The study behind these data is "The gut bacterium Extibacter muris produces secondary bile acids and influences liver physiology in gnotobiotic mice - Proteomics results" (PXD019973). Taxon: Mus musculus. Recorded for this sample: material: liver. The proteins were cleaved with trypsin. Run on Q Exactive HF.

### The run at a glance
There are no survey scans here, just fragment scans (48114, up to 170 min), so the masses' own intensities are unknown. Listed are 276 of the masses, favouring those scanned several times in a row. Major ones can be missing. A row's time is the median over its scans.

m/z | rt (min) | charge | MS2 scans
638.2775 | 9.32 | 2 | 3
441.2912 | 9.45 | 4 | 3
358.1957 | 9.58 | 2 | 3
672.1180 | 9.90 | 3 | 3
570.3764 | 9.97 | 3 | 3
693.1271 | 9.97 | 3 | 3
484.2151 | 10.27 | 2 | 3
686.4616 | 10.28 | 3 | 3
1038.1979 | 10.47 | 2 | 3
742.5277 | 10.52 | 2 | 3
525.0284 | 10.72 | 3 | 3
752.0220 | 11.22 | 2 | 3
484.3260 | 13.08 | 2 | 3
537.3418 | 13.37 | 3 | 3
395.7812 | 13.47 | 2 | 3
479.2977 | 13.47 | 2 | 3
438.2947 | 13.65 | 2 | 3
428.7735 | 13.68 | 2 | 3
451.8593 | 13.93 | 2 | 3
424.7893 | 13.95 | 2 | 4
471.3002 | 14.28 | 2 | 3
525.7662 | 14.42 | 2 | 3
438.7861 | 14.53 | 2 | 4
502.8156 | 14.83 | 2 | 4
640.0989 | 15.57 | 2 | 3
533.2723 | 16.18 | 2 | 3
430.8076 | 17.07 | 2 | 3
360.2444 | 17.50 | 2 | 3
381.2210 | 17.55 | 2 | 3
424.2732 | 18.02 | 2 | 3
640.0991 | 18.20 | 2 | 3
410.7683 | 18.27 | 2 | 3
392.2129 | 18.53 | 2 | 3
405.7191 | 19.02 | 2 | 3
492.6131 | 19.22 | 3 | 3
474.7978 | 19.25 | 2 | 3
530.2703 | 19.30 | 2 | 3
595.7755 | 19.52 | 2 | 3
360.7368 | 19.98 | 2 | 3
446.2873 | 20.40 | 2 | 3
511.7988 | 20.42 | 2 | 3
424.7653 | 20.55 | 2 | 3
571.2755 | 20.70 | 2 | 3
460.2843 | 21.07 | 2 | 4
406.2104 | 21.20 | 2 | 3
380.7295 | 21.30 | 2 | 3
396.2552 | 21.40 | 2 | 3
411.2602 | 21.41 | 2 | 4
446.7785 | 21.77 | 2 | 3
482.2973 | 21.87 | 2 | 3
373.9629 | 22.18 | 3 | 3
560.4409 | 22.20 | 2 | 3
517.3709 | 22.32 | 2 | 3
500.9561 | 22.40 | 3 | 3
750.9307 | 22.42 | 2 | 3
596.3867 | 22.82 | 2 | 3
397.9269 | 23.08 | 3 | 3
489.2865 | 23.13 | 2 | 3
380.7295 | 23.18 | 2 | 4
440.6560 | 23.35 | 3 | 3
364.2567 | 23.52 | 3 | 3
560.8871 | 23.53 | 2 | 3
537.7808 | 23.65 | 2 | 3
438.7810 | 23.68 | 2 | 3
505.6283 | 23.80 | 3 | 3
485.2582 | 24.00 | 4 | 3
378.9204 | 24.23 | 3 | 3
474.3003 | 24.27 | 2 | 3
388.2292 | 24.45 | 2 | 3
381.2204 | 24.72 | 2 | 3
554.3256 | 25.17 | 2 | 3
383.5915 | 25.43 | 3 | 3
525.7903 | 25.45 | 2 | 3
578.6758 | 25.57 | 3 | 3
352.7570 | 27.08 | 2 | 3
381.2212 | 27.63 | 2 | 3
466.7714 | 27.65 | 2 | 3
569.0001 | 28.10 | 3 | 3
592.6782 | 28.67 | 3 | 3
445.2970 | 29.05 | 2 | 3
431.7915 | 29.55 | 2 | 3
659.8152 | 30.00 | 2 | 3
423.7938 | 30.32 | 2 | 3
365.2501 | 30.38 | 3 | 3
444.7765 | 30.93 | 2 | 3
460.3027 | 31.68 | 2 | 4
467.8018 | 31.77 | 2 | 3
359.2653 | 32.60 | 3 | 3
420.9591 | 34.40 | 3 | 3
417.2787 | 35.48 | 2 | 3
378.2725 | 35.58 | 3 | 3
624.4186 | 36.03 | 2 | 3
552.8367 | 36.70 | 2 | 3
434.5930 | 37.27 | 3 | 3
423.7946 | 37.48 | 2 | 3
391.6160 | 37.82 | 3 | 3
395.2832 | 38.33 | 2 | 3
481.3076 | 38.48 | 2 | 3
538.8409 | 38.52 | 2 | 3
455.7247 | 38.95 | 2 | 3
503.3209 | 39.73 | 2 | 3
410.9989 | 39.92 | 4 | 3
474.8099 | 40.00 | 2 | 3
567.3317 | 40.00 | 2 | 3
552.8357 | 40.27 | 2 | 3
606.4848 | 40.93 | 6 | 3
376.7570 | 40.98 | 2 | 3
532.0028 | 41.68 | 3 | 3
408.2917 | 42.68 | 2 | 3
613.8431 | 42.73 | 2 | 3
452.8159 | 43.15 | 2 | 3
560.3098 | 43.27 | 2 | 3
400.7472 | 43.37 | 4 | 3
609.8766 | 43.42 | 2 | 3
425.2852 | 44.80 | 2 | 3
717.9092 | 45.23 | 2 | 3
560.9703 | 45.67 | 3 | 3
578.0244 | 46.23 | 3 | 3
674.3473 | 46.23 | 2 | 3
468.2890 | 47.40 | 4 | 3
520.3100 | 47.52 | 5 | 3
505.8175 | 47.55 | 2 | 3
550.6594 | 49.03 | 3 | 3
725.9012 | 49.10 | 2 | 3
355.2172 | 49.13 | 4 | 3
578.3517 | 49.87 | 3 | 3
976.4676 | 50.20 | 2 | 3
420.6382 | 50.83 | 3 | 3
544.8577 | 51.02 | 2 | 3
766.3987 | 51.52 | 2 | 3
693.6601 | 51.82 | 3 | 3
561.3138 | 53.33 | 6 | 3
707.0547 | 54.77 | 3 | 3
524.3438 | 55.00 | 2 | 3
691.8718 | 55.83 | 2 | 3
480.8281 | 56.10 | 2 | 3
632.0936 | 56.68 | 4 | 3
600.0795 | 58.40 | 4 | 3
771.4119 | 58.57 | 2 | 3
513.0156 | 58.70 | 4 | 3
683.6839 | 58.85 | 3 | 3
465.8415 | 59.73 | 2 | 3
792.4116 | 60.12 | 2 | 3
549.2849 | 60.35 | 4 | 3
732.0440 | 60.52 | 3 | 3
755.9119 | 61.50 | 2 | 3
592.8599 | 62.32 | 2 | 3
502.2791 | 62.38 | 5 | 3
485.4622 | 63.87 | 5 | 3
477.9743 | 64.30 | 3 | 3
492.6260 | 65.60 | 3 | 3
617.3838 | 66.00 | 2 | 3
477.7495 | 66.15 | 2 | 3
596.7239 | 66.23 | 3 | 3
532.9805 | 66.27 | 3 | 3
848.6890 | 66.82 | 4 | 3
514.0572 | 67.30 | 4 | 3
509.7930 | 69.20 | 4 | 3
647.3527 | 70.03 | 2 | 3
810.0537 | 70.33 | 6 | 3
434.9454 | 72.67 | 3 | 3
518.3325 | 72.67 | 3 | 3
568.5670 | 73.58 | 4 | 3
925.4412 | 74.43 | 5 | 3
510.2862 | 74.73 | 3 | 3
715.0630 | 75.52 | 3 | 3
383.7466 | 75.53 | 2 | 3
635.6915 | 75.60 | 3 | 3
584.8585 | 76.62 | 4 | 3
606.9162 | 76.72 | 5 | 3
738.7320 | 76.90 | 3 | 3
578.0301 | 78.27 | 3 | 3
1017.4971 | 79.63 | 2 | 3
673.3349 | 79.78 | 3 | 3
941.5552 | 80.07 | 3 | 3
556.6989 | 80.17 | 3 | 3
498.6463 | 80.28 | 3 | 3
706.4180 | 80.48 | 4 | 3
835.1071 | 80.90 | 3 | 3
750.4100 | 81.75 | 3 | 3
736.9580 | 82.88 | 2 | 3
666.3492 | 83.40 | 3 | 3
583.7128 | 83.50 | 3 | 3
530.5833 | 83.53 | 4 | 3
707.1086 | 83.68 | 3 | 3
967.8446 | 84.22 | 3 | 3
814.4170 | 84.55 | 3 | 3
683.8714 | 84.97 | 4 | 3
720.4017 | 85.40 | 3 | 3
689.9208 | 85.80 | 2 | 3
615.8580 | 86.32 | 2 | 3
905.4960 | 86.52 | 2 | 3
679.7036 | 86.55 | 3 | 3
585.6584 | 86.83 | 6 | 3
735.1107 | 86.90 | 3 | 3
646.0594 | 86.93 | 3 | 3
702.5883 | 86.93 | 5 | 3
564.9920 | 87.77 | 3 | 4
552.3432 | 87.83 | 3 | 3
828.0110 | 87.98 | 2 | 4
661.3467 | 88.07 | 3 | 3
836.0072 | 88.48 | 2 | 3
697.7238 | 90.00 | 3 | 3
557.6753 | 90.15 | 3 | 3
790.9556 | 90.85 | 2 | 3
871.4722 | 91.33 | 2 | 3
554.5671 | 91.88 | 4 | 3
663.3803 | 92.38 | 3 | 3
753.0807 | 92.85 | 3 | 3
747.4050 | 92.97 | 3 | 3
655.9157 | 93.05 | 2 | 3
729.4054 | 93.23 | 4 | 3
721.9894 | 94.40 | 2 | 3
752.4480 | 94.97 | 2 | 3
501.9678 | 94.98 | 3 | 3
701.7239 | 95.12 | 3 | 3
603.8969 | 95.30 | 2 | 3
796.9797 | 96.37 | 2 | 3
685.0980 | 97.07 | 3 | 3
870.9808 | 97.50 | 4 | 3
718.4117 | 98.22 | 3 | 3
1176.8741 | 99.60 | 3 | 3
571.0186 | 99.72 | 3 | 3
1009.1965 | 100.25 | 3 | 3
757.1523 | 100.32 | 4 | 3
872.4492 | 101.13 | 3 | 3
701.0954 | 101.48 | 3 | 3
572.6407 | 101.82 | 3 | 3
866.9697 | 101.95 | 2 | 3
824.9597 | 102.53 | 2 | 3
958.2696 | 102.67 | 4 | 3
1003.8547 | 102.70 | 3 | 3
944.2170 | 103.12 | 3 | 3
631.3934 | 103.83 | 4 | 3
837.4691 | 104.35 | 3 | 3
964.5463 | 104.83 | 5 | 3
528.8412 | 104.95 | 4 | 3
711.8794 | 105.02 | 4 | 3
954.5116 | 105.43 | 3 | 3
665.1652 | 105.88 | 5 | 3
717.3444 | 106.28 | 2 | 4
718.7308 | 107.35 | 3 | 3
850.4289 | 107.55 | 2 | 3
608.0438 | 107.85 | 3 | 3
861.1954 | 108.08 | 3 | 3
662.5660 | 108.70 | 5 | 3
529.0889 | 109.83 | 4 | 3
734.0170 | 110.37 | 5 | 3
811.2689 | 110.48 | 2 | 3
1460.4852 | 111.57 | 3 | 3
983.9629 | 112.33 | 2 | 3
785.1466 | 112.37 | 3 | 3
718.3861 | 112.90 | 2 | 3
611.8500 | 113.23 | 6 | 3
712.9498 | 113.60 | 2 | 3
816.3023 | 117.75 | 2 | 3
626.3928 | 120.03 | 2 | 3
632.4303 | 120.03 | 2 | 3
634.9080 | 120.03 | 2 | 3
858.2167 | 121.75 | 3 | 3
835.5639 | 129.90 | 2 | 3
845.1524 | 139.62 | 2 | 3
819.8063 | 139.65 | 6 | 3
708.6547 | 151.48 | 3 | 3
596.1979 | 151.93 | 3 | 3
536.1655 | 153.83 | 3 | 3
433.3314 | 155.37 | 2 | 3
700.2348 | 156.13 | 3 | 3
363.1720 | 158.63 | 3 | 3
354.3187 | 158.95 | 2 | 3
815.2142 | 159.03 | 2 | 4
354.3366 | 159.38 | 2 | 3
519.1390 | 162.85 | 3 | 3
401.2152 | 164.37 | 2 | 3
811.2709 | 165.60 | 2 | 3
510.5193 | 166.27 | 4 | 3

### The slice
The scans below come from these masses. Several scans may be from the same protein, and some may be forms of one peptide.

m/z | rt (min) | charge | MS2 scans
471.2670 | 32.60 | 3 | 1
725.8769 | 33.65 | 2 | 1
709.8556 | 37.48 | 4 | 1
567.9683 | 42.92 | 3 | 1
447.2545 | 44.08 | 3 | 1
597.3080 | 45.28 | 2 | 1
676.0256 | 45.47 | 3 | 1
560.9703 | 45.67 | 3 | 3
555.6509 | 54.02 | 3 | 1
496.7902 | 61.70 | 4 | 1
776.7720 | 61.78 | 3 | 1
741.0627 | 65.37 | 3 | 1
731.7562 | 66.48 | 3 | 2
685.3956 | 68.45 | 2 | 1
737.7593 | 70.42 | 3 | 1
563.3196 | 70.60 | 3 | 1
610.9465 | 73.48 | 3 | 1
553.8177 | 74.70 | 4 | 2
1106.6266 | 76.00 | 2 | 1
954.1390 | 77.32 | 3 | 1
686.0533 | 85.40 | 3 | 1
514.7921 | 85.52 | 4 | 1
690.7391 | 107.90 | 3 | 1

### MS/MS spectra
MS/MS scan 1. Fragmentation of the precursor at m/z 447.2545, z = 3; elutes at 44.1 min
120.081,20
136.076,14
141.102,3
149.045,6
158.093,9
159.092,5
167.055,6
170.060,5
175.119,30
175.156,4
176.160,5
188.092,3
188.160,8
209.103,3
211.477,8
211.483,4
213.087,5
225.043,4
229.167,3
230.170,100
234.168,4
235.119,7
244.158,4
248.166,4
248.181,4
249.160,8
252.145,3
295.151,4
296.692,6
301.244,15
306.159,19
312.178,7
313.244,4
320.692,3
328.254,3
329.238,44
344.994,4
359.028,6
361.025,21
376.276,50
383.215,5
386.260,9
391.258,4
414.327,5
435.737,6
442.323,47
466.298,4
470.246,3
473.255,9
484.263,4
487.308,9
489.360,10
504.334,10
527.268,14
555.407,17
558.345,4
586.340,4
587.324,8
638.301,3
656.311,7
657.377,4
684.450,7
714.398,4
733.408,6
What each peak is:
y1 175.119
y2 312.178
y3 383.215
y4 470.246
y5 527.268
y6 656.311
b1 329.238
b2 442.323
b3 555.407
b4 684.450
y1-NH3 158.093
y2-NH3 295.151
y6-H2O 638.301
a1 301.244
a2 414.327
cleaved tag 230.170
Best match: (+229.16)-VLLEEGSAHR 0.99
Protein: Ubiquitin-like protein 4A (Ubl4a, P21126)

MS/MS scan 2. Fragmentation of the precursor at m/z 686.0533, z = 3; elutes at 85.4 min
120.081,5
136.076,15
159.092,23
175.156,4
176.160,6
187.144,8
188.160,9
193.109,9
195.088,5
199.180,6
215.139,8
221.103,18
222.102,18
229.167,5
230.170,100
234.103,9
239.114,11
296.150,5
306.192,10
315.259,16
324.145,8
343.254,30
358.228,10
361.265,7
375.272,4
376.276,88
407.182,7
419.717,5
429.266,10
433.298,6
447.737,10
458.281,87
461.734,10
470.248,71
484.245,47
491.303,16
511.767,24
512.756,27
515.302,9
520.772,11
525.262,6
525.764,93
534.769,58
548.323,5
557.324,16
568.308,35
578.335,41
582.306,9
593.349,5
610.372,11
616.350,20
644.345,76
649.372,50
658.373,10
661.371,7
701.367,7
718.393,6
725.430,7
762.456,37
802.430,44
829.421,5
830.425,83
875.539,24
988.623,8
What each peak is:
y1 376.276
y2 491.303
y3 578.335
y4 649.372
y5 762.456
y6 875.539
y7 988.623
b1 343.254
b2 458.281
b3 515.302
b4 644.345
b5 830.425
b6^2+ 484.245
b7^2+ 534.769
y6-H2O^2+ 429.266
b7-H2O^2+ 525.764
b8-H2O^2+ 582.306
a1 315.259
a4 616.350
a5 802.430
int(TI-CO) 187.144
int(TI) 215.139
int(HT-H2O) 221.103
int(HT) 239.114
int(WH-CO) 296.150
int(WH) 324.145
imm(W) 159.092
cleaved tag 230.170
Best match: (+229.16)-IN(+0.98)GEWHTIILASDK(+229.16) 0.99
Protein: Major urinary protein 11 (Mup11, P04938) (or a close relative)

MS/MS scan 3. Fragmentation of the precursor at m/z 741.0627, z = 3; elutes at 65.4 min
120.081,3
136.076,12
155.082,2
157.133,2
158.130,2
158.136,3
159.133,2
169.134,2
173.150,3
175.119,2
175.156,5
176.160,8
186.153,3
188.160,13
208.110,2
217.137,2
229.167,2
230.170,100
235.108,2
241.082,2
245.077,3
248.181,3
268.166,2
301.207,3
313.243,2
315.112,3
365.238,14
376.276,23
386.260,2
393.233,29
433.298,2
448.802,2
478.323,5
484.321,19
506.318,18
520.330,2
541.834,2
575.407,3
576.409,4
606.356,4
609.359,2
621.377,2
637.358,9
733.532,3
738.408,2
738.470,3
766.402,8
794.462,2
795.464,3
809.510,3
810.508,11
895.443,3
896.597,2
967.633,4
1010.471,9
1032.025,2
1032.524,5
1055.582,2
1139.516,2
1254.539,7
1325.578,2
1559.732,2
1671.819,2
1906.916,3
What each peak is:
y1 376.276
y2 733.532
y3 896.597
y3^2+ 448.802
y4 967.633
y4^2+ 484.321
y5^2+ 541.834
y6^2+ 606.356
b1 393.233
b2 506.318
b3 637.358
b4 766.402
b5 895.443
b6 1010.471
b7 1139.516
b8 1254.539
b9 1325.578
a1 365.238
a2 478.323
a3 609.359
a4 738.408
int(AY) 235.108
int(ED) 245.077
imm(Y) 136.076
cleaved tag 230.170
Best match: (+229.16)-YLMEEDEDAYK(+229.16)K(+229.16) 0.99
Protein: Large ribosomal subunit protein uL18 (Rpl5, P47962)

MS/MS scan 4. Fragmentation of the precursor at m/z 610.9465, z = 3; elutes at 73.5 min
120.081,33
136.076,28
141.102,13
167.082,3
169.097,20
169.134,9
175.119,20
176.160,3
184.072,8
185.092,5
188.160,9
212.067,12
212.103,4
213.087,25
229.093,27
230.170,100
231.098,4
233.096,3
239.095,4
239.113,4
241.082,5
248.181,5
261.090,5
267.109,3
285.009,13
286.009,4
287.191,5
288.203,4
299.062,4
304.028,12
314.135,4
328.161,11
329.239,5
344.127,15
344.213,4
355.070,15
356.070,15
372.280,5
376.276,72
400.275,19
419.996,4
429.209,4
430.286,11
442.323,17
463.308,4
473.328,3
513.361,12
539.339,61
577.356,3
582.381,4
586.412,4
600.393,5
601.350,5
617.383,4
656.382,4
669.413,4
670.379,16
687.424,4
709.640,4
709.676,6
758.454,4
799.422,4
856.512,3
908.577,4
What each peak is:
y1 376.276
y2 539.339
y3 670.379
y4 799.422
b2 229.093
b3 328.161
b4 429.209
b2-NH3 212.067
int(TPD) 314.135
int(PDM) 344.127
imm(Y) 136.076
cleaved tag 230.170
Best match: NNVTPDMMEEMYK(+229.16) 0.99
Protein: Large ribosomal subunit protein uL18 (Rpl5, P47962)

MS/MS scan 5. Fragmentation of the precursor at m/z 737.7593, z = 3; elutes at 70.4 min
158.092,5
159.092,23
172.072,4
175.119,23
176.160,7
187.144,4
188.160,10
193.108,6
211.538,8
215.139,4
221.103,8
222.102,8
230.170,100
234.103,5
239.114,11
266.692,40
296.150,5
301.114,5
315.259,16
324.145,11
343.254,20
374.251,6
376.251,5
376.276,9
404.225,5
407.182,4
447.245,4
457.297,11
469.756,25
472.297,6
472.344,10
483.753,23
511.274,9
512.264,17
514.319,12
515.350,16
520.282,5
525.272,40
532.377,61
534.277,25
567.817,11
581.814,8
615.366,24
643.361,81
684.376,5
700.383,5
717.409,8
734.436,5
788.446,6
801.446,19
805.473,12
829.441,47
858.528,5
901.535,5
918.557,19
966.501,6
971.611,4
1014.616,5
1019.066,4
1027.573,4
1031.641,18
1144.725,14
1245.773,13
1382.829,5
What each peak is:
y1 175.119
y2 532.377
y2^2+ 266.692
y4 734.436
y5 805.473
y6 918.557
y7 1031.641
y8 1144.725
y9 1245.773
y10 1382.829
b1 343.254
b2 457.297
b3 514.319
b4 643.361
b5 829.441
b6 966.501
b6^2+ 483.753
b7^2+ 534.277
y1-NH3 158.092
y2-NH3 515.350
y4-NH3 717.409
y5-NH3 788.446
y6-NH3 901.535
y7-NH3 1014.616
b7-H2O^2+ 525.272
b8-H2O^2+ 581.814
a1 315.259
a4 615.366
a5 801.446
int(NG) 172.072
int(TI-CO) 187.144
int(TI) 215.139
int(HT-H2O) 221.103
int(HT) 239.114
int(WH-CO) 296.150
int(NGE) 301.114
int(WH) 324.145
imm(W) 159.092
cleaved tag 230.170
Best match: (+229.16)-INGEWHTIILASDK(+229.16)R 0.99
Protein: Major urinary protein 11 (Mup11, P04938) (or a close relative)

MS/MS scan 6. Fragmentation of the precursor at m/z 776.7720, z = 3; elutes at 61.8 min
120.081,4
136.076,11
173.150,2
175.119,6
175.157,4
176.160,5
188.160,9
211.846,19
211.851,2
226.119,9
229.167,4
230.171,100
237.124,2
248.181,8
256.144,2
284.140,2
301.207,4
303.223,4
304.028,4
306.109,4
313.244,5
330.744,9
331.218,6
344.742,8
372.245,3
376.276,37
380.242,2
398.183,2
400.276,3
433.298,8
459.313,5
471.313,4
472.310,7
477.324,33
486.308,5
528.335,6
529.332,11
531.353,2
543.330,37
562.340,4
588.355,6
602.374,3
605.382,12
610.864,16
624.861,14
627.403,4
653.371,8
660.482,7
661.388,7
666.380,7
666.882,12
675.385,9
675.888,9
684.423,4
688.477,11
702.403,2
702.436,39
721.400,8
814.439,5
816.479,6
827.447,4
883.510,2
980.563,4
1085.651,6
What each peak is:
y1 376.276
y2 477.324
y3 605.382
y4 702.436
y5 816.479
b1 331.218
b2 688.477
b2^2+ 344.742
b4^2+ 486.308
b5 1085.651
b5^2+ 543.330
b6^2+ 624.861
b7^2+ 675.385
y2-H2O 459.313
y3-NH3 588.355
y4-H2O 684.423
b7-H2O^2+ 666.380
a1 303.223
a2 660.482
int(PQ) 226.119
int(PW-CO) 256.144
int(PW) 284.140
int(PWN) 398.183
imm(Y) 136.076
cleaved tag 230.171
b7-H2O^2+ M+1 666.882
b7^2+ M+1 675.888
Best match: (+229.16)-TK(+229.16)PWNYTYNPQTK(+229.16) 0.99
Protein: Glycogenin-1 (Gyg1, Q9R062)

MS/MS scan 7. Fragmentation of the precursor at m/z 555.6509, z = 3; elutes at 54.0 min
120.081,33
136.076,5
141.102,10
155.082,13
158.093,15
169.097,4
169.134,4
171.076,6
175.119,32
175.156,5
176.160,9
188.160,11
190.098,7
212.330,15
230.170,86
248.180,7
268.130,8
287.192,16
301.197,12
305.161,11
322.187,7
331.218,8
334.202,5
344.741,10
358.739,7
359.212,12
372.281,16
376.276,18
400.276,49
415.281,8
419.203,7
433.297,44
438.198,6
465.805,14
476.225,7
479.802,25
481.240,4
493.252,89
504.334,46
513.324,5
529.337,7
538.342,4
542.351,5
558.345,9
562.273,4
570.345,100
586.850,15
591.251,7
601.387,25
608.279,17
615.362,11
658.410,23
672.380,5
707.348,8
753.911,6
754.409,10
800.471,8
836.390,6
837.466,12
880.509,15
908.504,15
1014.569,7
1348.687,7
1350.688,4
What each peak is:
y1 175.119
y2 322.187
y4 493.252
y5 608.279
y6 707.348
y7 836.390
b1 359.212
b2^2+ 358.739
b3^2+ 415.281
b4^2+ 479.802
b5^2+ 529.337
b6^2+ 586.850
b7^2+ 615.362
b8^2+ 672.380
y1-NH3 158.093
y2-NH3 305.161
y3-NH3 419.203
y4-NH3 476.225
y5-NH3 591.251
a1 331.218
imm(F) 120.081
cleaved tag 230.170
Best match: (+229.16)-EK(+229.16)IEVN(+0.98)GNFR 0.99
Protein: a variant or close relative of Major urinary protein 11 (Mup11, P04938)

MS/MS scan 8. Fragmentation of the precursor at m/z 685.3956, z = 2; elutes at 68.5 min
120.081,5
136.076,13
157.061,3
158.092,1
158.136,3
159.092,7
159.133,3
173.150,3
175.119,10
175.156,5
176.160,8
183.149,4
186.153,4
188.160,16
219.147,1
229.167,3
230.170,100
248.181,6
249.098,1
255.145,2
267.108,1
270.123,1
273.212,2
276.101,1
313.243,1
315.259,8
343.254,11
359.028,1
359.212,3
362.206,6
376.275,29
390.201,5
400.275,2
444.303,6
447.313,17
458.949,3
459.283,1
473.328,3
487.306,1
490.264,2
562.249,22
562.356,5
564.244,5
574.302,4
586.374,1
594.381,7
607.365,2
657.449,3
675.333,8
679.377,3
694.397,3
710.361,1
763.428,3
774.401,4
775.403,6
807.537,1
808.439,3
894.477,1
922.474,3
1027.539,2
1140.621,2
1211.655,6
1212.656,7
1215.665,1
What each peak is:
y1 376.275
y2 562.356
y4 763.428
y6 1027.539
b1 343.254
b2 444.303
b3 607.365
b4 694.397
b5 808.439
a1 315.259
imm(Y) 136.076
imm(W) 159.092
cleaved tag 230.170
Best match: (+229.16)-LTYSNWK(+229.16) 0.99
Protein: Mannose-binding protein A (Mbl1, P39039)
Likely also present: (+229.16)-C(+57.02)GDLVFAK(+229.16), charge 2, m/z 684.39; its peaks: y2 447.313, b3 562.249, y3 594.381, b4 675.333, b5 774.401

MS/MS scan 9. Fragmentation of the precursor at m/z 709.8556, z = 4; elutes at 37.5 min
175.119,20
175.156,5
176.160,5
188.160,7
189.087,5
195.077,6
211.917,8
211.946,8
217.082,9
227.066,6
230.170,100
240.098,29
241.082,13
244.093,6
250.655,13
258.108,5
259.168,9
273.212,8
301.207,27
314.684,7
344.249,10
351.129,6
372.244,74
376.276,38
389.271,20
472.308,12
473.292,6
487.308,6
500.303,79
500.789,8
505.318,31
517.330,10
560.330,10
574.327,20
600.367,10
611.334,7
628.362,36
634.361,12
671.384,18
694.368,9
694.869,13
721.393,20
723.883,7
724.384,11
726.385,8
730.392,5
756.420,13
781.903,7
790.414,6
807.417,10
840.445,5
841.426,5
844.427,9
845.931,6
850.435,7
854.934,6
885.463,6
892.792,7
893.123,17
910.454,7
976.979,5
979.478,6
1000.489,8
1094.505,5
What each peak is:
y1 376.276
y2 505.318
y3 634.361
y4 721.393
y5 850.435
y6 979.478
y7 1094.505
y8^2+ 726.385
y9^2+ 790.414
y10^2+ 854.934
b1 301.207
b2 372.244
b3 500.303
b4 628.362
b5 756.420
b6 885.463
b7 1000.489
y2-H2O 487.308
y9-NH3^2+ 781.903
y10-H2O^2+ 845.931
y11-NH3^2+ 910.454
b4-NH3 611.334
a1 273.212
a2 344.249
a3 472.308
a4 600.367
int(ES-CO) 189.087
int(ES) 217.082
int(QE-H2O) 240.098
int(DQ) 244.093
int(QE) 258.108
int(K(+229.16)D) 473.292
int(EQK(+229.16)D) 730.392
cleaved tag 230.170
Best match: (+229.16)-AAQQQEDQEQK(+229.16)DEESEEK(+229.16) 0.99
Protein: Immunoglobulin-binding protein 1 (Igbp1, Q61249)

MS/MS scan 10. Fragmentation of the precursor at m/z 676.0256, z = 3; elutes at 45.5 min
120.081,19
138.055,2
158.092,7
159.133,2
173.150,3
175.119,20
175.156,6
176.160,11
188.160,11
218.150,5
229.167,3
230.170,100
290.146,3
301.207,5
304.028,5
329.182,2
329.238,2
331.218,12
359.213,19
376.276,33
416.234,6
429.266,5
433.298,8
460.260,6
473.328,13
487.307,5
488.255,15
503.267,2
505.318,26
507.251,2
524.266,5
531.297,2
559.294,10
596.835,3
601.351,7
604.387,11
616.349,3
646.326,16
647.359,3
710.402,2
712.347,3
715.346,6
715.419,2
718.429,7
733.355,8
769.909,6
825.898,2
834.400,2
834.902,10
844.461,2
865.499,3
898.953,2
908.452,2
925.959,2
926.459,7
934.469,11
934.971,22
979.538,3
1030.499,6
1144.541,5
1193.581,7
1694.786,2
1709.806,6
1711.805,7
What each peak is:
y1 376.276
y2 505.318
y3 604.387
y4 718.429
y5 865.499
y6 979.538
y8^2+ 596.835
y9^2+ 647.359
y12^2+ 769.909
b1 359.213
b2 488.255
b3 559.294
b4 646.326
b5 733.355
b6 834.400
b8^2+ 524.266
b13^2+ 825.898
y2-H2O 487.307
b5-H2O 715.346
b8-NH3 1030.499
b9-NH3 1144.541
a1 331.218
a2 460.260
a3 531.297
imm(F) 120.081
cleaved tag 230.170
Best match: (+229.16)-EEASSTGRNFNVEK(+229.16) 0.99
Protein: Major urinary protein 11 (Mup11, P04938) (or a close relative)

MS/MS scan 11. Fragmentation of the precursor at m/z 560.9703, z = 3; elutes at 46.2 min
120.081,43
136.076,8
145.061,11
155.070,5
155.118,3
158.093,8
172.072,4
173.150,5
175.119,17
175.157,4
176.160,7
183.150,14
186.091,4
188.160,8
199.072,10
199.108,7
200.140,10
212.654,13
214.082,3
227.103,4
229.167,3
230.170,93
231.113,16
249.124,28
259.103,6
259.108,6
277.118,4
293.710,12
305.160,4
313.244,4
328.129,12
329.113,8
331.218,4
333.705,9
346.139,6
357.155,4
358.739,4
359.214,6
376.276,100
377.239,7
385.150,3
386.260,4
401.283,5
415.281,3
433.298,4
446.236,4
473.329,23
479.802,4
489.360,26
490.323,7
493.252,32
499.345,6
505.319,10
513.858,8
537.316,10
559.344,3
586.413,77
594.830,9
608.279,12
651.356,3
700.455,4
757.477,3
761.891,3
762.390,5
What each peak is:
y1 175.119
y4 493.252
y5 608.279
b1 359.214
b2^2+ 358.739
b3^2+ 415.281
b4^2+ 479.802
b5^2+ 537.316
b6^2+ 594.830
y1-NH3 158.093
y2-NH3 305.160
a1 331.218
imm(F) 120.081
cleaved tag 230.170
Best match: (+229.16)-EK(+229.16)IEDN(+0.98)GNFR 0.99
Protein: Major urinary protein 11 (Mup11, P04938) (or a close relative)

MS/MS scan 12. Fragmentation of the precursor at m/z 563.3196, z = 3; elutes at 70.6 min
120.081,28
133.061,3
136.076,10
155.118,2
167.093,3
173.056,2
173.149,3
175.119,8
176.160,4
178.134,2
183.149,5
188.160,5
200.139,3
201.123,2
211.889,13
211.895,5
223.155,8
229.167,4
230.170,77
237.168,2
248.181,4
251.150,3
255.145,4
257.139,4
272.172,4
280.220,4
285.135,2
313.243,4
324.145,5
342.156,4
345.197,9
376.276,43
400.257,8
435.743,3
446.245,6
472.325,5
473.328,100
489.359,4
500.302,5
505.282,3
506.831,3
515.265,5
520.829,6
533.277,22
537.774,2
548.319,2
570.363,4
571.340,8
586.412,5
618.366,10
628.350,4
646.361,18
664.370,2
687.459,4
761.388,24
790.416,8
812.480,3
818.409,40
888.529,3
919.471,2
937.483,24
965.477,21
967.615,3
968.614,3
What each peak is:
y1 376.276
y2 473.328
y2^2+ 237.168
y3 586.412
b1 345.197
b2 446.245
b3 533.277
b4 646.361
b5 761.388
b6 818.409
b7 965.477
b3-H2O 515.265
b4-H2O 628.350
a3 505.282
a4 618.366
a6 790.416
a7 937.483
int(N(+0.98)G) 173.056
int(SL) 201.123
int(HI-CO) 223.155
int(HI) 251.150
int(FH-CO) 257.139
int(FH) 285.135
int(GFH) 342.156
imm(F) 120.081
cleaved tag 230.170
Best match: (+229.16)-DTSLN(+0.98)GFHIPK(+229.16) 0.99
Protein: Cytochrome P450 1A2 (Cyp1a2, P00186)

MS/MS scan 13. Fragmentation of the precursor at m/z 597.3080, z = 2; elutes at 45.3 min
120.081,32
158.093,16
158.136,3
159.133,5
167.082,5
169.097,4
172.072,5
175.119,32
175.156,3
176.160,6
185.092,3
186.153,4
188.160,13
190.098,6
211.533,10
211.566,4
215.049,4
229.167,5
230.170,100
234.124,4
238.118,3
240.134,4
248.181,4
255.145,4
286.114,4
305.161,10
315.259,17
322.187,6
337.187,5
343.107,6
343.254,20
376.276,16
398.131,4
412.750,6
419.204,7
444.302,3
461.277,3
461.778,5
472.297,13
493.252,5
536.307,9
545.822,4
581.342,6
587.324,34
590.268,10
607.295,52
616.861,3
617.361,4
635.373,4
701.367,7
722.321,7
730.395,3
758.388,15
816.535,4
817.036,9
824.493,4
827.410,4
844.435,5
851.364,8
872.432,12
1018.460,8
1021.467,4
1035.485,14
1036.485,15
What each peak is:
y1 175.119
y2 322.187
y4 493.252
y5 607.295
y6 722.321
y7 851.364
b1 343.254
b2 472.297
b3 587.324
b4 701.367
b5 758.388
b6 872.432
y1-NH3 158.093
y2-NH3 305.161
y3-NH3 419.204
y5-NH3 590.268
a1 315.259
a2 444.302
a5 730.395
a6 844.435
int(NG) 172.072
int(NGN) 286.114
imm(F) 120.081
cleaved tag 230.170
Best match: (+229.16)-IEDNGNFR 0.99
Protein: Major urinary protein 11 (Mup11, P04938) (or a close relative)

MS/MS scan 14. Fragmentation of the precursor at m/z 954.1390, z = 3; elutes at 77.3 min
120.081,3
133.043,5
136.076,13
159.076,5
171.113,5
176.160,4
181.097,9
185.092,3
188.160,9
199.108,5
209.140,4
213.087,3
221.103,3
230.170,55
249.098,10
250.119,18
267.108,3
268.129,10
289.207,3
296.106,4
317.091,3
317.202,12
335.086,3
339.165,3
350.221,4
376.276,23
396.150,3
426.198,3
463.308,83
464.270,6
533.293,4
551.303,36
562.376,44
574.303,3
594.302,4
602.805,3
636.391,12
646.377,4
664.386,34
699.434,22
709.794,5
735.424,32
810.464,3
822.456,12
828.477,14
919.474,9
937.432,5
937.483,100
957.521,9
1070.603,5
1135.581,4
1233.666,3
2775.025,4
What each peak is:
y1 376.276
y2 463.308
y3 562.376
y4 699.434
y4^2+ 350.221
y5 828.477
y6 957.521
y7 1070.603
y8 1233.666
b1 317.202
b2 464.270
b3 551.303
b4 664.386
b5 735.424
b6 822.456
b7 937.483
b9 1135.581
y5-H2O 810.464
b3-H2O 533.293
b4-H2O 646.377
b7-H2O 919.474
a1 289.207
a4 636.391
int(AS) 159.076
int(PT-CO) 171.113
int(PT-H2O) 181.097
int(DP-CO) 185.092
int(PT) 199.108
int(DP) 213.087
int(EH-H2O) 249.098
int(EH) 267.108
int(EEH) 396.150
imm(F) 120.081
imm(C(cam)) 133.043
imm(Y) 136.076
cleaved tag 230.170
Best match: (+229.16)-SFSIASDPTSASSC(+57.02)YLEEHVSK(+229.16) 0.99
Protein: Cytochrome P450 1A2 (Cyp1a2, P00186) (or a close relative)

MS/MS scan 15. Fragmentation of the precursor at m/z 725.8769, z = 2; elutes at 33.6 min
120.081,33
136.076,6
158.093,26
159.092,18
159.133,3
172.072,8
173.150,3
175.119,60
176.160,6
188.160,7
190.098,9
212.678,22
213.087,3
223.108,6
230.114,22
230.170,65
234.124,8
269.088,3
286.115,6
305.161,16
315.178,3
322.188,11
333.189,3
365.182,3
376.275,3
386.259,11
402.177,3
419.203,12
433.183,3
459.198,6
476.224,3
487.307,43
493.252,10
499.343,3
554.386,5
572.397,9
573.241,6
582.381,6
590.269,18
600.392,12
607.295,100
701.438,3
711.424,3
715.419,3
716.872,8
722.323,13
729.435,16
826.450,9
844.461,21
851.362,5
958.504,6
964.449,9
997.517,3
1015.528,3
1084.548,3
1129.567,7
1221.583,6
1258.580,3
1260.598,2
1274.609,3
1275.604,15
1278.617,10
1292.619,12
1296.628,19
Compared with scan 13, this peptide measures about 257.14 Da heavier. Shared peaks include that scan's y1, y2, y4, y5, y6 and y7. Shifted by that mass: scan 13's b1 to 600.392 (b3 here), b2 to 729.435 (b4 here), b3 to 844.461 (b5 here), b4 to 958.504 (b6 here), b5 to 1015.528 (b7 here).
What each peak is:
y1 175.119
y2 322.188
y4 493.252
y5 607.295
y6 722.323
y7 851.362
y8 964.449
b2 487.307
b3 600.392
b4 729.435
b5 844.461
b6 958.504
b7 1015.528
b8 1129.567
y1-NH3 158.093
y2-NH3 305.161
y3-NH3 419.203
y4-NH3 476.224
y5-NH3 590.269
b3-H2O 582.381
b4-H2O 711.424
b5-H2O 826.450
b7-H2O 997.517
a3 572.397
a4 701.438
p-H2O^2+ 716.872
int(NG) 172.072
int(NGN) 286.115
int(NGNF) 433.183
int(K(+229.16)IED) 715.419
imm(F) 120.081
cleaved tag 230.170
Best match: EK(+229.16)IEDNGNFR 0.99
Protein: Major urinary protein 11 (Mup11, P04938) (or a close relative)

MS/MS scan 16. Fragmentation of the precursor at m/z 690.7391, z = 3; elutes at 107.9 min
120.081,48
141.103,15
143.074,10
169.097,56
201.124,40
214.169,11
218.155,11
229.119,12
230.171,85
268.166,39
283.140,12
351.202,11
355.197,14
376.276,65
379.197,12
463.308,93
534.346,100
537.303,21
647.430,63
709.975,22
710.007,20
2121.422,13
What each peak is: -
Best match: no confident match

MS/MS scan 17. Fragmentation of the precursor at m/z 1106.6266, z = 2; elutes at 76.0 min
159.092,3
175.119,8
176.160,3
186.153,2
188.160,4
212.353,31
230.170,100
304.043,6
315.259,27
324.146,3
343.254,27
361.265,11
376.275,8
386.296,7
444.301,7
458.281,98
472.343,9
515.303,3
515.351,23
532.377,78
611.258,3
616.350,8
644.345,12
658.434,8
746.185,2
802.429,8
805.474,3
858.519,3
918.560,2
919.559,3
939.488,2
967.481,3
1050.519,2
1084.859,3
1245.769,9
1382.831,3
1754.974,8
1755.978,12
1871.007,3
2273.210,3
Relative to scan 5, the neutral mass is about 0.98 Da heavier. Recurring here: that scan's b1, y1, y2, y5, y6, y9 and y10. Shifted by that mass: that scan's b2 to 458.281, b3 to 515.303, b4 to 644.345, b6 to 967.481.
What each peak is:
y1 175.119
y2 532.377
y5 805.474
y6 918.560
y9 1245.769
y10 1382.831
y13 1754.974
b1 343.254
b2 458.281
b3 515.303
b4 644.345
b6 967.481
y2-NH3 515.351
b7-H2O 1050.519
a1 315.259
a4 616.350
a6 939.488
int(WH) 324.146
imm(W) 159.092
cleaved tag 230.170
y6 M+1 919.559
y13 M+1 1755.978
Best match: (+229.16)-IN(+0.98)GEWHTIILASDK(+229.16)R 0.99
Protein: Major urinary protein 11 (Mup11, P04938) (or a close relative)

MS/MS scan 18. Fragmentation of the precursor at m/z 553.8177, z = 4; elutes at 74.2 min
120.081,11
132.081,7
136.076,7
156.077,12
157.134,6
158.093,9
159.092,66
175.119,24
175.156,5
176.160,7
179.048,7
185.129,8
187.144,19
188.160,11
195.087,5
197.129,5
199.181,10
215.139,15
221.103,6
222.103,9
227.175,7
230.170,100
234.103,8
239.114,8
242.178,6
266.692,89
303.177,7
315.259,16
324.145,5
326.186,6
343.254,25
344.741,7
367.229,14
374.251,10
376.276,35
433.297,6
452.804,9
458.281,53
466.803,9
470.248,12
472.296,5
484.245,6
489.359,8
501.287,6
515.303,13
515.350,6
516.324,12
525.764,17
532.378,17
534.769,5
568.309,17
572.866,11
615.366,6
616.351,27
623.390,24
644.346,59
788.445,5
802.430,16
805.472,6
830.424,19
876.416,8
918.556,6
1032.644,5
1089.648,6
The same neutral mass as scan 17, at another charge, but 2 min earlier. The peaks in common include that scan's b1, b2, b3, b4, y1, y2, y5 and y6.
What each peak is:
y1 175.119
y2 532.378
y2^2+ 266.692
y5 805.472
y6 918.556
y7^2+ 516.324
y8^2+ 572.866
y9^2+ 623.390
b1 343.254
b2 458.281
b3 515.303
b4 644.346
b5 830.424
b6^2+ 484.245
b7^2+ 534.769
y1-NH3 158.093
y2-NH3 515.350
y5-NH3 788.445
b7-H2O^2+ 525.764
a1 315.259
a4 616.351
a5 802.430
int(LA-CO) 157.134
int(LA) 185.129
int(TI-CO) 187.144
int(TI-H2O) 197.129
int(II-CO) 199.181
int(TI) 215.139
int(HT-H2O) 221.103
int(II) 227.175
int(HT) 239.114
int(WH) 324.145
imm(W) 159.092
cleaved tag 230.170
Best match: (+229.16)-IN(+0.98)GEWHTIILASDK(+229.16)R 0.99
Protein: Major urinary protein 11 (Mup11, P04938) (or a close relative)

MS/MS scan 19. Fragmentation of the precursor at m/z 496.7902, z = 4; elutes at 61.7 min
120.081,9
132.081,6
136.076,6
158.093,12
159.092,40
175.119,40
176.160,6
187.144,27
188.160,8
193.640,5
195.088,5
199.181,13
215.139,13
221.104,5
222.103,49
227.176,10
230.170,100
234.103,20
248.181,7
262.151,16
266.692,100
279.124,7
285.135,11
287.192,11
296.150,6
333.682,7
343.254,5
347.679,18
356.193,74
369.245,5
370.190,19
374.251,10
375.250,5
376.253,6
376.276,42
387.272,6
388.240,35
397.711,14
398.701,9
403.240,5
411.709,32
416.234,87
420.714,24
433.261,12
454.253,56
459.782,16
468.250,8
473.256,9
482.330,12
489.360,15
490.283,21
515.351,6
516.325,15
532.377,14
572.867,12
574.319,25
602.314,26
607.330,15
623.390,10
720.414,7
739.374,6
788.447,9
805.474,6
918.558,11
Against scan 5, this peptide measures about 227.12 Da lighter. Recurring here: that scan's y1, y2, y2^2+, y5 and y6. Moved by the same mass, divided by the ion's charge: that scan's b3 to 287.192 (b1 here), b4 to 416.234 (b2 here), b5 to 602.314 (b3 here), b6 to 739.374 (b4 here), b6^2+ to 370.190 (b4^2+ here).
What each peak is:
y1 175.119
y2 532.377
y2^2+ 266.692
y5 805.474
y5^2+ 403.240
y6 918.558
y6^2+ 459.782
y7^2+ 516.325
y8^2+ 572.867
y9^2+ 623.390
b1 287.192
b2 416.234
b3 602.314
b4 739.374
b4^2+ 370.190
b5^2+ 420.714
y1-NH3 158.093
y2-NH3 515.351
y5-NH3 788.447
b5-H2O^2+ 411.709
b6-H2O^2+ 468.250
a2 388.240
a3 574.319
int(TI-CO) 187.144
int(II-CO) 199.181
int(TI) 215.139
int(II) 227.176
imm(W) 159.092
cleaved tag 230.170
Best match: (+229.16)-GEWHTIILASDK(+229.16)R 0.99
Protein: Major urinary protein 11 (Mup11, P04938) (or a close relative)

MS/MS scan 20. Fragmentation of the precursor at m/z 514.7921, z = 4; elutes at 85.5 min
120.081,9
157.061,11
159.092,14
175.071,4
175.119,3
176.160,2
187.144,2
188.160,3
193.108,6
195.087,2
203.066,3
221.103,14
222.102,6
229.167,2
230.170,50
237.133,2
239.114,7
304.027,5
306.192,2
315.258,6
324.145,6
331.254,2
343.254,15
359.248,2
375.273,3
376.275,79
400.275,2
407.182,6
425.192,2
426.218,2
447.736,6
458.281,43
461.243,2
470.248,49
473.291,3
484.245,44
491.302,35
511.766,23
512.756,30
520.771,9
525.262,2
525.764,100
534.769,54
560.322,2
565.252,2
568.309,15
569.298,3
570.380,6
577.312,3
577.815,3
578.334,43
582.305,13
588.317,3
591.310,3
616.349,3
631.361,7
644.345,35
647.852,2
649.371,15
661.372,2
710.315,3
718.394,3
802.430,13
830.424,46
Same neutral mass as scan 2, at another charge and at about the same time. Recurring here: that scan's b4, b5, b6^2+, b7^2+, y1, y2, y3 and y4.
What each peak is:
y1 376.275
y2 491.302
y3 578.334
y4 649.371
b1 343.254
b2 458.281
b4 644.345
b5 830.424
b6^2+ 484.245
b7^2+ 534.769
b8^2+ 591.310
b9^2+ 647.852
y1-NH3 359.248
y2-H2O 473.291
y3-H2O 560.322
y4-H2O 631.361
b7-H2O^2+ 525.764
b8-H2O^2+ 582.305
a1 315.258
a4 616.349
a5 802.430
int(SD-CO) 175.071
int(SD) 203.066
int(HT-H2O) 221.103
int(HT) 239.114
int(WH) 324.145
int(WHT-H2O) 407.182
int(WHT) 425.192
imm(W) 159.092
cleaved tag 230.170
Best match: (+229.16)-IN(+0.98)GEWHTIILASDK(+229.16) 0.99
Protein: Major urinary protein 11 (Mup11, P04938) (or a close relative)

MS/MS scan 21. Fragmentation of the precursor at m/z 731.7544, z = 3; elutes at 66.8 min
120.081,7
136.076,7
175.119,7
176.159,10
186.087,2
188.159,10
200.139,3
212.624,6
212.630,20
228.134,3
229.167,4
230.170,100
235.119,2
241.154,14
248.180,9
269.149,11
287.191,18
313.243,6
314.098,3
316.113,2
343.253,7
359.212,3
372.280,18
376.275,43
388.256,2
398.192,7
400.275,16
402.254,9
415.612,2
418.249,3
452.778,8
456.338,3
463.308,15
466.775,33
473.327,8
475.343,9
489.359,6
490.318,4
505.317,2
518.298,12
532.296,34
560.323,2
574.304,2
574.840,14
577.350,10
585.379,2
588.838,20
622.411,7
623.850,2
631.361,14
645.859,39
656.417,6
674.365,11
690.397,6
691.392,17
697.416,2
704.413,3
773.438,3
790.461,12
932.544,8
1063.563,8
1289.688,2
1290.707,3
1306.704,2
What each peak is:
y1 376.275
y2 463.308
y3 577.350
y4 691.392
y5 790.461
y9^2+ 631.361
b3^2+ 402.254
b4 932.544
b4^2+ 466.775
b5^2+ 532.296
b6^2+ 588.838
b7 1290.707
b7^2+ 645.859
y3-NH3 560.323
y4-NH3 674.365
y5-NH3 773.438
int(LN-CO) 200.139
int(LN) 228.134
cleaved tag 230.170
Best match: (+229.16)-K(+229.16)SEEMLNIVNNSK(+229.16) 0.99
Protein: Cytochrome P450 1A2 (Cyp1a2, P00186)

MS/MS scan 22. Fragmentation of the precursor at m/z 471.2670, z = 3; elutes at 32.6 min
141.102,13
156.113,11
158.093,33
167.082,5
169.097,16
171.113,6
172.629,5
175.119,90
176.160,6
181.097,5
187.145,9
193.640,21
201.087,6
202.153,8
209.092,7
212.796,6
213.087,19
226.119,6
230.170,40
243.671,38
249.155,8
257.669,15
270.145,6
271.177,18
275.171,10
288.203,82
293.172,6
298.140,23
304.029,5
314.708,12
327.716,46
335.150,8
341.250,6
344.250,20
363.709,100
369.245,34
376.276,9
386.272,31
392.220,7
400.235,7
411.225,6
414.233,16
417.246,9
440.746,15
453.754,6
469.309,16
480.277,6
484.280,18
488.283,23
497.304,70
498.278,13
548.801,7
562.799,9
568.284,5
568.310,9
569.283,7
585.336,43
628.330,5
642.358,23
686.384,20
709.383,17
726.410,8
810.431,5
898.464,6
What each peak is:
y1 175.119
y2 288.203
y3 417.246
y4 488.283
y5 585.336
y5^2+ 293.172
y6 686.384
y8 898.464
b1 386.272
b1^2+ 193.640
b2^2+ 257.669
b4 726.410
b4^2+ 363.709
b5^2+ 414.233
b7^2+ 498.278
b8^2+ 562.799
y1-NH3 158.093
y2-NH3 271.177
y5-NH3 568.310
b2-NH3 497.304
b2-NH3^2+ 249.155
b4-NH3 709.383
b5-NH3 810.431
b6-H2O^2+ 453.754
int(PA-CO) 141.102
int(PA) 169.097
int(AE) 201.087
int(PD) 213.087
int(QP) 226.119
int(TPA) 270.145
int(PAE) 298.140
int(PAEL) 411.225
cleaved tag 230.170
Best match: (+229.16)-RQPDTPAELR 0.99
Protein: Maleylacetoacetate isomerase (Gstz1, Q9WVL0)

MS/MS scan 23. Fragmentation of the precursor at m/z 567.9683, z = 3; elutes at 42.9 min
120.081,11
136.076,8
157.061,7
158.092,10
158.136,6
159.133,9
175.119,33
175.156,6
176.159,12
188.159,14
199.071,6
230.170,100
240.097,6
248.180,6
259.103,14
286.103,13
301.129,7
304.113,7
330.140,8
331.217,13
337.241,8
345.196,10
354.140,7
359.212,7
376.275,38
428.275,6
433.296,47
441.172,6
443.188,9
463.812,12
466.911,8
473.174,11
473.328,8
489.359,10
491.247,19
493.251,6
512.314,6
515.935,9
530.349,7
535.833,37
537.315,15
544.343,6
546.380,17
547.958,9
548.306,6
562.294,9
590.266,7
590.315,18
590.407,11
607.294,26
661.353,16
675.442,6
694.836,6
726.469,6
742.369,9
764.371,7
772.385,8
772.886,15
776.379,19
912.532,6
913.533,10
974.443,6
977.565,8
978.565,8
What each peak is:
y1 175.119
y4 493.251
y5 607.294
b1 359.212
b5^2+ 548.306
y1-NH3 158.092
y5-NH3 590.266
a1 331.217
p-NH3^3+ 562.294
imm(F) 120.081
cleaved tag 230.170
Best match: (+229.16)-EK(+229.16)IEDNGNFR, carrying a sodium ion in place of a proton (+21.982 Da) at an undetermined site 0.40
Protein: Major urinary protein 11 (Mup11, P04938) (or a close relative), if the peptide is right

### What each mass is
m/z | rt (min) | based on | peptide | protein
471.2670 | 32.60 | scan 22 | (+229.16)-RQPDTPAELR | Gstz1
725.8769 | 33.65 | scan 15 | EK(+229.16)IEDNGNFR | Mup11 (or a close relative)
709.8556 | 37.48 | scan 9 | (+229.16)-AAQQQEDQEQK(+229.16)DEESEEK(+229.16) | Igbp1
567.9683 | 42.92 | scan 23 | (+229.16)-EK(+229.16)IEDNGNFR + a sodium ion in place of a proton (+21.982 Da) (site open) (only a guess) | Mup11 (or a close relative), if the peptide is right
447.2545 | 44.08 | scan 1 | (+229.16)-VLLEEGSAHR | Ubl4a
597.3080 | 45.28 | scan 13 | (+229.16)-IEDNGNFR | Mup11 (or a close relative)
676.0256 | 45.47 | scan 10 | (+229.16)-EEASSTGRNFNVEK(+229.16) | Mup11 (or a close relative)
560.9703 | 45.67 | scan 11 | (+229.16)-EK(+229.16)IEDN(+0.98)GNFR | Mup11 (or a close relative)
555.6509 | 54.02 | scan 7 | (+229.16)-EK(+229.16)IEVN(+0.98)GNFR | a variant or close relative of Mup11
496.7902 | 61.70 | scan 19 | (+229.16)-GEWHTIILASDK(+229.16)R | Mup11 (or a close relative)
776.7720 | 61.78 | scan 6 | (+229.16)-TK(+229.16)PWNYTYNPQTK(+229.16) | Gyg1
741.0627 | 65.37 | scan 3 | (+229.16)-YLMEEDEDAYK(+229.16)K(+229.16) | Rpl5
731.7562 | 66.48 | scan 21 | (+229.16)-K(+229.16)SEEMLNIVNNSK(+229.16) | Cyp1a2
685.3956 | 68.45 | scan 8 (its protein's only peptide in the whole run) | (+229.16)-LTYSNWK(+229.16) | Mbl1 (rests on one peptide)
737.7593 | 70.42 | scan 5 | (+229.16)-INGEWHTIILASDK(+229.16)R | Mup11 (or a close relative)
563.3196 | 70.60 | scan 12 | (+229.16)-DTSLN(+0.98)GFHIPK(+229.16) | Cyp1a2
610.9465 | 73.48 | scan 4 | NNVTPDMMEEMYK(+229.16) | Rpl5
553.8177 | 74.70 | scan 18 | (+229.16)-IN(+0.98)GEWHTIILASDK(+229.16)R | Mup11 (or a close relative)
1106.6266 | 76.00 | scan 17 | (+229.16)-IN(+0.98)GEWHTIILASDK(+229.16)R | Mup11 (or a close relative)
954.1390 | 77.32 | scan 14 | (+229.16)-SFSIASDPTSASSC(+57.02)YLEEHVSK(+229.16) | Cyp1a2 (or a close relative)
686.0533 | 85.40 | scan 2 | (+229.16)-IN(+0.98)GEWHTIILASDK(+229.16) | Mup11 (or a close relative)
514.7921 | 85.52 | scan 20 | (+229.16)-IN(+0.98)GEWHTIILASDK(+229.16) | Mup11 (or a close relative)
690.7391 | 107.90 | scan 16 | not assigned | -

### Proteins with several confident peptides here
- Scans 2, 5, 7, 10, 11, 13, 15, 17, 18, 19 and 20: 7 peptides of Major urinary protein 11 (Mup11, P04938) or of its close relatives. Scan 23 may belong here too.
- Scans 3 and 4: 2 peptides of Large ribosomal subunit protein uL18 (Rpl5, P47962). These scans cover residues 210-221 and 229-241 of its 297 residues.
- Scans 12, 14 and 21: 3 peptides of Cytochrome P450 1A2 (Cyp1a2, P00186). These scans cover residues 145-166, 211-223 and 391-401 of its 513 residues. 1 of the peptides could also come from a close relative.